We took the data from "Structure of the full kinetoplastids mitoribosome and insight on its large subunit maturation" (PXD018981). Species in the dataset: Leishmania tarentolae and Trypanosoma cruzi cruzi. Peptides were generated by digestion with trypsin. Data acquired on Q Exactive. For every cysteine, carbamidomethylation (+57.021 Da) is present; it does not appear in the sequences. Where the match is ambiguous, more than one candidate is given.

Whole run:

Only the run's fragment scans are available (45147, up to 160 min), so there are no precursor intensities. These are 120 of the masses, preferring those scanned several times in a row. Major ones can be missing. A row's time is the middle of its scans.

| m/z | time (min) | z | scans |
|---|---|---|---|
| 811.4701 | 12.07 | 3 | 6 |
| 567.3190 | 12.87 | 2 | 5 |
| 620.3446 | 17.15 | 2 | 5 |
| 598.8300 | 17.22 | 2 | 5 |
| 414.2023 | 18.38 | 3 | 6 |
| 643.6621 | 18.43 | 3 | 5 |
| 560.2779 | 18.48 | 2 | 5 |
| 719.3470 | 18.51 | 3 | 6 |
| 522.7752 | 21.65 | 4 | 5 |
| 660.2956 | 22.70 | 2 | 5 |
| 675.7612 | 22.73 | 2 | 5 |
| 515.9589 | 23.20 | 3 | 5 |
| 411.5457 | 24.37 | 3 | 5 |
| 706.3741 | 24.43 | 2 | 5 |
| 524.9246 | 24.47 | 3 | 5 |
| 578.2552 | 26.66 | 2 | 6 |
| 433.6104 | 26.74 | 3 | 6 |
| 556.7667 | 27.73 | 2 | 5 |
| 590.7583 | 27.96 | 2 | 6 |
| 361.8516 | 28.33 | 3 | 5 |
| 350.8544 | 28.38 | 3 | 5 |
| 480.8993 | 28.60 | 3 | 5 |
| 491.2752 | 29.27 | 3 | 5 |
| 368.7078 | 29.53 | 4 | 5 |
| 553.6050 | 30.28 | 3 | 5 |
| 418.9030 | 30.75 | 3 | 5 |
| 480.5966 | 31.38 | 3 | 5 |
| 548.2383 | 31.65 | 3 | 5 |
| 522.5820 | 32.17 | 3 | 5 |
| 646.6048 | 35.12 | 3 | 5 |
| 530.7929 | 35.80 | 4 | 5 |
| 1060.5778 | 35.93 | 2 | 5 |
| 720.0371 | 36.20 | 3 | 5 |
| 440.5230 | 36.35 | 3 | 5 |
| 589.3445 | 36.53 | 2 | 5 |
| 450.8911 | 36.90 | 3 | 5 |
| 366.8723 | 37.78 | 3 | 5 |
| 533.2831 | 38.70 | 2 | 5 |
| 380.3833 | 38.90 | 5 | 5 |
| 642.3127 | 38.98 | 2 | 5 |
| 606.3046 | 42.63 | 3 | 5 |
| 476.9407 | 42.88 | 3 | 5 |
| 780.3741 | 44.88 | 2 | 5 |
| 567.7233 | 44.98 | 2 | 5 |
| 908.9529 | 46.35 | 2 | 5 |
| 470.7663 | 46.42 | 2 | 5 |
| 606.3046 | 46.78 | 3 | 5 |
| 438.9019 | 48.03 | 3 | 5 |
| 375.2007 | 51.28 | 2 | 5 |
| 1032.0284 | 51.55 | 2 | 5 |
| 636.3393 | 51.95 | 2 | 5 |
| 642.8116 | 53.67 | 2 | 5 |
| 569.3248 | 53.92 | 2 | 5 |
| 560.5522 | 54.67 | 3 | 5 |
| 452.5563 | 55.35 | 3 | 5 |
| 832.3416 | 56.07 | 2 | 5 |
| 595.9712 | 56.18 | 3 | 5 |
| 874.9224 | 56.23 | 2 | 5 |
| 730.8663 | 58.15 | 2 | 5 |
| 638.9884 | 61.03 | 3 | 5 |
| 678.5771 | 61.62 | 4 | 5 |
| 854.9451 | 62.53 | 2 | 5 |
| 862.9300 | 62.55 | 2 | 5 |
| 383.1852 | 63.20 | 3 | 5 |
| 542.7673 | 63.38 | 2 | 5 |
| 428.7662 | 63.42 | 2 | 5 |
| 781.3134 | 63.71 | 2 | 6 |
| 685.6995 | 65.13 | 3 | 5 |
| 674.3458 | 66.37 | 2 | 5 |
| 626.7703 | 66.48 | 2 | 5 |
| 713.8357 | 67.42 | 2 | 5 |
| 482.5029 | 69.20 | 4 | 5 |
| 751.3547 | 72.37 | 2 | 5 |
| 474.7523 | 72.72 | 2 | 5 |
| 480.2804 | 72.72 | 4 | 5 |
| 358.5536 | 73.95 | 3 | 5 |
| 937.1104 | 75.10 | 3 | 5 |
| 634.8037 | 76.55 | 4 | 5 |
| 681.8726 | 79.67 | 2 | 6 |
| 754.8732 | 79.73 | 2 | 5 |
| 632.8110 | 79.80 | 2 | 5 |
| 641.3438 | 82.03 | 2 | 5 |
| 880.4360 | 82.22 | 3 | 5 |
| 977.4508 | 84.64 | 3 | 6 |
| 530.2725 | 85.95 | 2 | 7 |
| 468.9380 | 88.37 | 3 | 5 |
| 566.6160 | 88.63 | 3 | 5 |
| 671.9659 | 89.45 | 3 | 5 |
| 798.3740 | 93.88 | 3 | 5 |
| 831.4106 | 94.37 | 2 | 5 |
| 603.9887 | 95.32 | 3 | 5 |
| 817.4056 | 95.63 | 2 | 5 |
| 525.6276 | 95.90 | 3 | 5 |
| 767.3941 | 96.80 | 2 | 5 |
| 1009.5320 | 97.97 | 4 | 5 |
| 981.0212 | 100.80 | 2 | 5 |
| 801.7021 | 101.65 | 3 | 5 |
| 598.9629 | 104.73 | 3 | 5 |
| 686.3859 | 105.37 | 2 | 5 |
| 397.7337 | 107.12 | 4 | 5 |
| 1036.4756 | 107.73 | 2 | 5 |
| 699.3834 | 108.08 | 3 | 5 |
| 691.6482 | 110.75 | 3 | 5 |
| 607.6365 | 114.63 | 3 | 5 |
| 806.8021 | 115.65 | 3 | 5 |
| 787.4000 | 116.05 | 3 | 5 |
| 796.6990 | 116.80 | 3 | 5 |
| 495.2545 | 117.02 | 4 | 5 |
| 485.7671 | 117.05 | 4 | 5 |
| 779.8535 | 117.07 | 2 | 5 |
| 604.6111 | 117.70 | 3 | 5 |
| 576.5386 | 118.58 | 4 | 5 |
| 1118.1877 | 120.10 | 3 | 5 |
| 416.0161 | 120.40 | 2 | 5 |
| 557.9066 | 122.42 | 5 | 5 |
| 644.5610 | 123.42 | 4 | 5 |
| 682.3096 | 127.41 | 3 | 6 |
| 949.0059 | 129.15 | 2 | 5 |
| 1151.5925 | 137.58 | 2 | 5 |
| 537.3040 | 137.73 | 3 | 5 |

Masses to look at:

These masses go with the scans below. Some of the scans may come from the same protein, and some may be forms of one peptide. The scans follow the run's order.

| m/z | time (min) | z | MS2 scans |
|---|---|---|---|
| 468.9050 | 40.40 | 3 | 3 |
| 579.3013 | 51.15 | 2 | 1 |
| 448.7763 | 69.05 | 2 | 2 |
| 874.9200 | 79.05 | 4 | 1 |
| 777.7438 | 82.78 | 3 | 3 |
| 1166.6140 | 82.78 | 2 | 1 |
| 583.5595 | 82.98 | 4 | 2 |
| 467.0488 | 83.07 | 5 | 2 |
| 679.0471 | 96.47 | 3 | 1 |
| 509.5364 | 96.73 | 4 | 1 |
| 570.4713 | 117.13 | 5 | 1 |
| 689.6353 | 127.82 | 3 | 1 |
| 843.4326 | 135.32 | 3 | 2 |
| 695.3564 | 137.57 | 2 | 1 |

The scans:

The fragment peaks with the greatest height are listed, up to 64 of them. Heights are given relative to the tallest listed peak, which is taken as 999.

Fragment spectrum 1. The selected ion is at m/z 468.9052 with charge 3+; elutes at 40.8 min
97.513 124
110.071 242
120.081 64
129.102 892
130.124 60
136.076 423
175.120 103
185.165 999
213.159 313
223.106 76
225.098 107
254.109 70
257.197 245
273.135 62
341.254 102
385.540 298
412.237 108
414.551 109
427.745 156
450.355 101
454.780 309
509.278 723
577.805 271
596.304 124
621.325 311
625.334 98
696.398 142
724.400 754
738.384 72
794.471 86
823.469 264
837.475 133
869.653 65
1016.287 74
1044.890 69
Candidate peptides: unidentified

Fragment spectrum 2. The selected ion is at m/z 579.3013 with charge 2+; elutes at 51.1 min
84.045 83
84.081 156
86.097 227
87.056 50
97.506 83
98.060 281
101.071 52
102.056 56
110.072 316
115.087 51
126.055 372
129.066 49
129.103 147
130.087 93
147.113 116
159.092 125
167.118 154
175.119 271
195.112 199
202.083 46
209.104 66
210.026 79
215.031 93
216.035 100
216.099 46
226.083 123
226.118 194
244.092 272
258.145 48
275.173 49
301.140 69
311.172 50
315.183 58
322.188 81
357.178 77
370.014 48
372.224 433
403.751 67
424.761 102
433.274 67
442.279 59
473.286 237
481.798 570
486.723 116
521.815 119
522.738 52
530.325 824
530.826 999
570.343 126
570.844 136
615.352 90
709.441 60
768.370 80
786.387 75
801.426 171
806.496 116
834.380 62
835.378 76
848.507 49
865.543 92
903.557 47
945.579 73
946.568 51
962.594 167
Candidate peptides:
1) ENIWKDPQK	99%
Labelled peaks: 84.05 = immonium E-H2O | 84.08 = immonium K-NH3 | 86.10 = immonium L/I | 87.06 = immonium N | 101.07 = immonium Q | 102.06 = a1 | 129.10 = y1-H2O | 130.09 = y1-NH3 | 147.11 = y1 | 159.09 = immonium W | 216.10 = a2 | 226.08 = b2-H2O | 244.09 = b2 | 258.15 = y2-NH3 | 275.17 = y2 | 357.18 = b3 | 372.22 = y3 | 615.35 = y5 | 768.37 = b6-H2O | 786.39 = b6 | 801.43 = y6

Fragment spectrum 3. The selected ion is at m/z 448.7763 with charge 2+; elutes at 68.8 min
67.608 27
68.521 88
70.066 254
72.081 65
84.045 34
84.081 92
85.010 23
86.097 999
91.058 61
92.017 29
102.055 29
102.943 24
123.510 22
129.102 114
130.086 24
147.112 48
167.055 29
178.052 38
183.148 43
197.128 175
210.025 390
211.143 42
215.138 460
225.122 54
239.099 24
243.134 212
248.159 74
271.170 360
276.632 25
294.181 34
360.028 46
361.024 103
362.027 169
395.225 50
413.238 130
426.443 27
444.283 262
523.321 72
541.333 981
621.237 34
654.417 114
Candidate peptides:
1) ELLPPVTK	99%
Labelled peaks: 70.07 = immonium P | 72.08 = immonium V | 84.05 = immonium E-H2O | 84.08 = immonium K-NH3 | 86.10 = immonium L/I | 102.06 = a1 | 129.10 = y1-H2O | 130.09 = y1-NH3 | 147.11 = y1 | 183.15 = internal LP-CO | 197.13 = internal PV | 211.14 = internal LP | 215.14 = a2 | 225.12 = b2-H2O | 243.13 = b2 | 248.16 = y2 | 271.17 = y5(2+) | 294.18 = internal PPV | 395.23 = internal PPVT | 444.28 = y4 | 523.32 = y5-H2O | 541.33 = y5 | 654.42 = y6

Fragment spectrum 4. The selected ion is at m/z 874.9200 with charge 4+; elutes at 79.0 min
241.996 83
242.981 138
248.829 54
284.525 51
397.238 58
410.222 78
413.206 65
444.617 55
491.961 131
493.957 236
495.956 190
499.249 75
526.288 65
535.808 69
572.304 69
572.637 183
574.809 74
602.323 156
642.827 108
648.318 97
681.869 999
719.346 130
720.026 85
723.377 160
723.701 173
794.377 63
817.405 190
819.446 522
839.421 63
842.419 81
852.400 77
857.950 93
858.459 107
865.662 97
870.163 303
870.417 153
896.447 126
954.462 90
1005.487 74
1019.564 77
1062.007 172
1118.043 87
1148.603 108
Candidate peptides: unidentified

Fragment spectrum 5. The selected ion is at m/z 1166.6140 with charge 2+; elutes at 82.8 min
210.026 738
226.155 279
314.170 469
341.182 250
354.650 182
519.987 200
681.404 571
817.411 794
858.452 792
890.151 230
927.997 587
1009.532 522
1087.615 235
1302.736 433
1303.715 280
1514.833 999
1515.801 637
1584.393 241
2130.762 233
Candidate peptides:
1) VVDYPKDPDSKFMKPVNVPR isolated at M+1	90%
Labelled peaks: 226.16 = internal PK | 314.17 = b3 | 341.18 = internal PKD | 681.40 = y6 | 817.41 = b7 | 928.00 = y16(2+) | 1009.53 = y17(2+) | 1087.62 = y9 | 1302.74 = y11 | 1514.83 = y13

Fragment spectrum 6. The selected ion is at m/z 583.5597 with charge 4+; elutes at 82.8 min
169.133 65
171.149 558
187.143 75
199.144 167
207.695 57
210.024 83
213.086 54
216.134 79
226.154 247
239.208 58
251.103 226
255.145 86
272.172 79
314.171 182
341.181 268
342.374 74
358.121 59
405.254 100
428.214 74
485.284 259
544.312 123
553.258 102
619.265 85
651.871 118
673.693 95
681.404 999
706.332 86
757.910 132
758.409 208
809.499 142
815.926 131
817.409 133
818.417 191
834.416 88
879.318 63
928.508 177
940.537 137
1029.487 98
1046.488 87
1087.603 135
Candidate peptides:
1) VVDYPKDPDSKFMKPVNVPR	99%
Labelled peaks: 171.15 = a2 | 199.14 = b2 | 213.09 = internal DP | 216.13 = internal SK | 226.15 = internal PK | 255.15 = y2-NH3 | 272.17 = y2 | 314.17 = b3 | 341.18 = internal PKD | 405.25 = y7(2+) | 428.21 = internal PDSK | 485.28 = y4 | 544.31 = y9(2+) | 553.26 = internal PKDPD | 651.87 = y11(2+) | 681.40 = y6 | 757.91 = y13(2+) | 758.41 = y13(2+) M+1 | 809.50 = y7 | 817.41 = b7 | 940.54 = y8 | 1029.49 = b9 | 1087.60 = y9

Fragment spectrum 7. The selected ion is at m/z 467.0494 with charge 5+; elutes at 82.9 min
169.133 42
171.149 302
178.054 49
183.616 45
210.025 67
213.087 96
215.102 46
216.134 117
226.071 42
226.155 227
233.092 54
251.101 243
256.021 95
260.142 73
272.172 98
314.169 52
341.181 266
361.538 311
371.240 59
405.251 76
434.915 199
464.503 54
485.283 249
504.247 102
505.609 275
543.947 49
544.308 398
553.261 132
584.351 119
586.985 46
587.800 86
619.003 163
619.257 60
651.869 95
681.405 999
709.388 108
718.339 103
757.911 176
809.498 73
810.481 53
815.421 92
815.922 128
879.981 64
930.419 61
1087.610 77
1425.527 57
Same neutral mass as scan 6, at another charge and at about the same time. Recurring here: scan 6's y4, y6, y7, y7(2+), y9, y9(2+), y11(2+) and y13(2+).
Candidate peptides:
1) VVDYPKDPDSKFMKPVNVPR	99%
Labelled peaks: 171.15 = a2 | 213.09 = internal DP | 215.10 = internal VD | 216.13 = internal SK | 226.16 = internal PK | 260.14 = internal MK | 272.17 = y2 | 314.17 = b3 | 341.18 = internal PKD | 371.24 = y3 | 405.25 = y7(2+) | 434.92 = y11(3+) | 485.28 = y4 | 504.25 = internal DYPK | 505.61 = y13(3+) | 543.95 = y14(3+) | 544.31 = y9(2+) | 553.26 = internal PKDPD | 584.35 = y5 | 619.00 = y16(3+) | 651.87 = y11(2+) | 681.41 = y6 | 709.39 = y12(2+) | 757.91 = y13(2+) | 809.50 = y7 | 815.42 = y14(2+) | 815.92 = y14(2+) M+1 | 1087.61 = y9

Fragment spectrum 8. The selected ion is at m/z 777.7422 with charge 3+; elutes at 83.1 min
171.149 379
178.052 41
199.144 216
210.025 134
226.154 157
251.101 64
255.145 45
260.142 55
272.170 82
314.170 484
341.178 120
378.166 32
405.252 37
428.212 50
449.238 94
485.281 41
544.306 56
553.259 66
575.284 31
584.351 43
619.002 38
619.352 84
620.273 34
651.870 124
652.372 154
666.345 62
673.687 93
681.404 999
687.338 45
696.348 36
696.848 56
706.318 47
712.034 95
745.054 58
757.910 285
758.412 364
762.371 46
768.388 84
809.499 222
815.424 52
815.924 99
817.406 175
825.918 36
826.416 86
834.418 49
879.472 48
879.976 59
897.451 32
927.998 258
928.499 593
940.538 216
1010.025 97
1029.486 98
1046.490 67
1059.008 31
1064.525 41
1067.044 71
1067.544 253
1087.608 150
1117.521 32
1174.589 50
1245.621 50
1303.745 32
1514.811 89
Same neutral mass as scan 6, in a different charge state and at about the same time. The peaks in common include that scan's y6, y7, y7(2+), y8, y9, y9(2+), y11(2+) and y13(2+).
Candidate peptides:
1) VVDYPKDPDSKFMKPVNVPR	99%
Labelled peaks: 171.15 = a2 | 199.14 = b2 | 226.15 = internal PK | 255.15 = y2-NH3 | 260.14 = internal MK | 272.17 = y2 | 314.17 = b3 | 378.17 = internal VDY | 405.25 = y7(2+) | 428.21 = internal PDSK | 485.28 = y4 | 544.31 = y9(2+) | 553.26 = internal PKDPD | 575.28 = internal PDSKF | 584.35 = y5 | 651.87 = y11(2+) | 652.37 = y11(2+) M+1 | 681.40 = y6 | 687.34 = b12-H2O(2+) | 696.35 = b12(2+) | 696.85 = b12(2+) M+1 | 706.32 = internal PDSKFM | 757.91 = y13(2+) | 758.41 = y13(2+) M+1 | 809.50 = y7 | 815.42 = y14(2+) | 815.92 = y14(2+) M+1 | 817.41 = b7 | 825.92 = b14(2+) | 879.47 = y15(2+) | 879.98 = y15(2+) M+1 | 928.00 = y16(2+) | 940.54 = y8 | 1029.49 = b9 | 1067.04 = y18(2+) | 1087.61 = y9 | 1514.81 = y13

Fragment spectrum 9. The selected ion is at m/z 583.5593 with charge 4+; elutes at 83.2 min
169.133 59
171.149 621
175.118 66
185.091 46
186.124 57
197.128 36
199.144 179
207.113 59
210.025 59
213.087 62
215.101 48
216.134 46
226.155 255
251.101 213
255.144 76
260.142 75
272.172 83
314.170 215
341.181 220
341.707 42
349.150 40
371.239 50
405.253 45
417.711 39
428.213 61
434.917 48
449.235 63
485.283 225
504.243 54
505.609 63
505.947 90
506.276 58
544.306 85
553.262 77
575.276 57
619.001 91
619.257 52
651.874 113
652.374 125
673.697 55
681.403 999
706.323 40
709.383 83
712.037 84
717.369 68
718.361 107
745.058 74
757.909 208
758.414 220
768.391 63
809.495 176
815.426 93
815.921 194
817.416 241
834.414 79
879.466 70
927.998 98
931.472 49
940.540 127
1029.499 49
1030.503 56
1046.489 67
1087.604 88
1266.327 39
Same precursor as scan 6 and at about the same time. The peaks in common include scan 6's y6, y7, y7(2+), y8, y9, y9(2+), y11(2+) and y13(2+).
Candidate peptides:
1) VVDYPKDPDSKFMKPVNVPR	99%
Labelled peaks: 169.13 = internal PV-CO | 171.15 = a2 | 175.12 = y1 | 185.09 = internal DP-CO | 186.12 = y3(2+) | 197.13 = internal PV | 199.14 = b2 | 213.09 = internal DP | 215.10 = internal VD | 216.13 = internal SK | 226.16 = internal PK | 255.14 = y2-NH3 | 260.14 = internal MK | 272.17 = y2 | 314.17 = b3 | 341.18 = internal PKD | 371.24 = y3 | 405.25 = y7(2+) | 428.21 = internal PDSK | 434.92 = y11(3+) | 485.28 = y4 | 504.24 = internal DYPK | 505.61 = y13(3+) | 505.95 = y13(3+) M+1 | 544.31 = y9(2+) | 553.26 = internal PKDPD | 619.00 = y16(3+) | 651.87 = y11(2+) | 652.37 = y11(2+) M+1 | 681.40 = y6 | 706.32 = internal PDSKFM | 709.38 = y12(2+) | 757.91 = y13(2+) | 758.41 = y13(2+) M+1 | 809.50 = y7 | 815.43 = y14(2+) | 817.42 = b7 | 879.47 = y15(2+) | 928.00 = y16(2+) | 940.54 = y8 | 1029.50 = b9 | 1030.50 = b9 M+1 | 1087.60 = y9

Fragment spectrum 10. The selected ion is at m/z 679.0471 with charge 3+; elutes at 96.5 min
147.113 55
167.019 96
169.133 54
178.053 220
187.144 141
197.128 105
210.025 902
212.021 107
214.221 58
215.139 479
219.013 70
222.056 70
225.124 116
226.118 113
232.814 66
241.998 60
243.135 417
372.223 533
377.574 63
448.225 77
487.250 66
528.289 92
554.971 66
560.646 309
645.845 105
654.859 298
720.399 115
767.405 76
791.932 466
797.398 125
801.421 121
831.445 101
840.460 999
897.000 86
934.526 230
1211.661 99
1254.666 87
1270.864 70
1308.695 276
Compared with scan 2, the neutral mass is about 877.53 Da heavier. Shared peaks include that scan's y1, y3 and y6.
Candidate peptides:
1) ELLPPVTKENIWKDPQK	90%
Labelled peaks: 147.11 = y1 | 169.13 = internal PV-CO | 197.13 = internal PV | 215.14 = a2 | 225.12 = b2-H2O | 226.12 = internal PQ | 243.14 = b2 | 372.22 = y3 | 487.25 = y4 | 791.93 = y13(2+) | 801.42 = y6 | 831.45 = y14-H2O(2+) | 840.46 = y14(2+) | 897.00 = y15(2+)

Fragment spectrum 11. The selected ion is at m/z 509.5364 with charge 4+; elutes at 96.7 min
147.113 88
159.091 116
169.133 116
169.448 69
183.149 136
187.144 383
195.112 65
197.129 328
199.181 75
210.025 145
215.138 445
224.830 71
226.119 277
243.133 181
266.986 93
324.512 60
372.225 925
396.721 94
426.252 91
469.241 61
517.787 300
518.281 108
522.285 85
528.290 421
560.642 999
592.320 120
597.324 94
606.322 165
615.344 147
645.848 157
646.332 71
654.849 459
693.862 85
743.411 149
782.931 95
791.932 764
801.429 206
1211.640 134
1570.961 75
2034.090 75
The same neutral mass as scan 10, at another charge and at about the same time. Shared peaks include that scan's b2, y1, y3, y6 and y13(2+).
Candidate peptides:
1) ELLPPVTKENIWKDPQK	99%
Labelled peaks: 147.11 = y1 | 159.09 = immonium W | 169.13 = internal PV-CO | 195.11 = internal PP | 197.13 = internal PV | 215.14 = a2 | 226.12 = internal PQ | 243.13 = b2 | 372.23 = y3 | 469.24 = y4-H2O | 528.29 = y13(3+) | 560.64 = y14(3+) | 615.34 = y5 | 693.86 = y11(2+) | 743.41 = y12(2+) | 782.93 = y13-H2O(2+) | 791.93 = y13(2+) | 801.43 = y6

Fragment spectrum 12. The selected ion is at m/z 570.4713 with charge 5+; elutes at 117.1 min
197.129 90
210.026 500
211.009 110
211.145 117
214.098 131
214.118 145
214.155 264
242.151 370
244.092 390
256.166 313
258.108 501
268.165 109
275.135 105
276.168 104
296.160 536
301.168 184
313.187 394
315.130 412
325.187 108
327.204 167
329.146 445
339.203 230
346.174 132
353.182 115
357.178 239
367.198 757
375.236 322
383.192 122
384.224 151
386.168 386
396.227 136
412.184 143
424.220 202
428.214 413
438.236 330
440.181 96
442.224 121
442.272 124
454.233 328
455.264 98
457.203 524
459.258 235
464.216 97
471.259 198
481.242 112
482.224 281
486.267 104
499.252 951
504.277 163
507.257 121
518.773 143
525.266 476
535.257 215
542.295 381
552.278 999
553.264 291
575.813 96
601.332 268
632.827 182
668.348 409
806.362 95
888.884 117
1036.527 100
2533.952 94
Candidate peptides:
1) WWVNADHEFVHQHAFVEDPEVTR	60%
Labelled peaks: 276.17 = y2 | 301.17 = y5(2+) | 375.24 = y3 | 486.27 = y4-H2O | 504.28 = y4 | 601.33 = y5

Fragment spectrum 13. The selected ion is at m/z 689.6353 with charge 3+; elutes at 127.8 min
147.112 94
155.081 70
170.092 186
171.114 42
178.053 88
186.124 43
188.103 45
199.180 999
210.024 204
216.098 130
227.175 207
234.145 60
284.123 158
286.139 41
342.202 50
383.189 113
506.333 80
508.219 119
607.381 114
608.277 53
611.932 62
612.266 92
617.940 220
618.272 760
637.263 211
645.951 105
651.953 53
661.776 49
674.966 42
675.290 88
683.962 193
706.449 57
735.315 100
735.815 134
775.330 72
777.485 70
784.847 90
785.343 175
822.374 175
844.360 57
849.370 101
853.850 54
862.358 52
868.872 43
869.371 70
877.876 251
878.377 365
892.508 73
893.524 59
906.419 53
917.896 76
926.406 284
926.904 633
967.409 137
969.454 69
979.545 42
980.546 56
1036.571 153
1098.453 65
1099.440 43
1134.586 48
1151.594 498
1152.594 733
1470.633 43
Candidate peptides: not identified

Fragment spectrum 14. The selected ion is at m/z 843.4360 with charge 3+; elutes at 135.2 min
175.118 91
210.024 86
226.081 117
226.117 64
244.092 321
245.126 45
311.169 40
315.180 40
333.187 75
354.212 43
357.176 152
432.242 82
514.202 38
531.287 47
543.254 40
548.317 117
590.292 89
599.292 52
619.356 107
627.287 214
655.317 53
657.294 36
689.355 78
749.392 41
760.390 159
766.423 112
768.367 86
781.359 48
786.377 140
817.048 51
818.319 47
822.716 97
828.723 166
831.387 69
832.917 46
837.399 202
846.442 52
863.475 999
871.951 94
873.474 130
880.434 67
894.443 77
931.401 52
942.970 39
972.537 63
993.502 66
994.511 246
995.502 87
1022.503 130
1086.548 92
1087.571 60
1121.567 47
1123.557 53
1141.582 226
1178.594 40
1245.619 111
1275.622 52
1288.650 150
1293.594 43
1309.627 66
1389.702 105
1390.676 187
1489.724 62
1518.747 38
Relative to scan 2, the neutral mass is about 1370.70 Da heavier. Recurring here: scan 2's b2, b3 and b6.
Candidate peptides:
1) ENIWKDPQKTFFMPFAPYIR	99%
Labelled peaks: 175.12 = y1 | 226.08 = b2-H2O | 226.12 = internal PQ | 244.09 = b2 | 245.13 = internal PF | 315.18 = internal WK | 354.21 = internal PQK | 357.18 = b3 | 432.24 = y7(2+) | 531.29 = y4-NH3 | 543.25 = b4 | 548.32 = y4 | 619.36 = y5 | 749.39 = y6-NH3 | 766.42 = y6 | 768.37 = b6-H2O | 786.38 = b6 | 846.44 = y7-NH3 | 863.48 = y7 | 871.95 = y14(2+) | 994.51 = y8 | 1086.55 = y17(2+) | 1121.57 = b9-H2O | 1141.58 = y9 | 1288.65 = y10 | 1389.70 = y11

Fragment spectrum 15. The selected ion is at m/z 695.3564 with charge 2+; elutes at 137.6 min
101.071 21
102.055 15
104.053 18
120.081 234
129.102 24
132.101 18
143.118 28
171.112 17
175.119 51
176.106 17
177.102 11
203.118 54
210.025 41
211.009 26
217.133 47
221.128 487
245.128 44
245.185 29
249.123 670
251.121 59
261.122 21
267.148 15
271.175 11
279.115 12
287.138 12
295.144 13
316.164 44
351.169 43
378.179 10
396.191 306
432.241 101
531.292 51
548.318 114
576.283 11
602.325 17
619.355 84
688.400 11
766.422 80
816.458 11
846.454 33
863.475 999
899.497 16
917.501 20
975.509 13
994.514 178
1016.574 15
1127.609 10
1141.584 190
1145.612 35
Compared with scan 14, this peptide measures about 1138.59 Da lighter. Shared peaks include that scan's y1, y4, y5, y6, y7, y7(2+), y8 and y9.
Candidate peptides:
1) TFFMPFAPYIR	99%
Labelled peaks: 104.05 = immonium M | 120.08 = immonium F | 175.12 = y1 | 217.13 = internal PF-CO | 221.13 = a2 | 245.13 = internal PF | 249.12 = b2 | 251.12 = internal FM-CO | 261.12 = internal PY | 267.15 = internal FF-CO | 271.18 = y2-NH3 | 279.12 = internal FM | 295.14 = internal FF | 316.16 = internal PFA | 378.18 = b3-H2O | 396.19 = b3 | 432.24 = y7(2+) | 531.29 = y4-NH3 | 548.32 = y4 | 576.28 = internal PFAPY | 602.33 = y5-NH3 | 619.36 = y5 | 766.42 = y6 | 846.45 = y7-NH3 | 863.48 = y7 | 994.51 = y8 | 1141.58 = y9
Likely also present: GLFEKLGATVELI, charge 2, m/z 695.40; its peaks: 132.10 = y1 | 171.11 = b2 | 245.19 = y2 | 688.40 = b6 | 816.46 = b8 | 917.50 = b9 | 1016.57 = b10 | 1145.61 = b11

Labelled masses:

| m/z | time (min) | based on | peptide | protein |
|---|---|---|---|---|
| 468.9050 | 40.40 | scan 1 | unlabelled | - |
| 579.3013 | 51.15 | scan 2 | ENIWKDPQK | Uncharacterized protein (A0A2V2UYH1) |
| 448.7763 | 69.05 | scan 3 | ELLPPVTK | Uncharacterized protein (A0A2V2UYH1) |
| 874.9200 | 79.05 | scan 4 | unlabelled | - |
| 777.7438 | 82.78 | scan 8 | VVDYPKDPDSKFMKPVNVPR | Uncharacterized protein (A0A2V2UYH1) |
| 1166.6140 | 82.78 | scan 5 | VVDYPKDPDSKFMKPVNVPR isolated at M+1 | Uncharacterized protein (A0A2V2UYH1) |
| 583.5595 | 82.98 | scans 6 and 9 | VVDYPKDPDSKFMKPVNVPR | Uncharacterized protein (A0A2V2UYH1) |
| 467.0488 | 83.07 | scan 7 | VVDYPKDPDSKFMKPVNVPR | Uncharacterized protein (A0A2V2UYH1) |
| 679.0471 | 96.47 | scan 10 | ELLPPVTKENIWKDPQK | Uncharacterized protein (A0A2V2UYH1) |
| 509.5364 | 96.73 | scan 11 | ELLPPVTKENIWKDPQK | Uncharacterized protein (A0A2V2UYH1) |
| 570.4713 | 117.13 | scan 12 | WWVNADHEFVHQHAFVEDPEVTR (uncertain) | Uncharacterized protein (A0A2V2UYH1), if the peptide is right |
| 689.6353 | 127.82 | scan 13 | unlabelled | - |
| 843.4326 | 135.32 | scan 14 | ENIWKDPQKTFFMPFAPYIR | Uncharacterized protein (A0A2V2UYH1) |
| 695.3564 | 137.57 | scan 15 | TFFMPFAPYIR | Uncharacterized protein (A0A2V2UYH1) |

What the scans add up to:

- Scans 2, 3, 5, 6, 7, 8, 9, 10, 11, 14 and 15: 6 peptides of Uncharacterized protein (C4B63_84g174c, A0A2V2UYH1, Trypanosoma cruzi). These scans cover residues 79-126 of its 143 residues. Scan 12 may belong here too.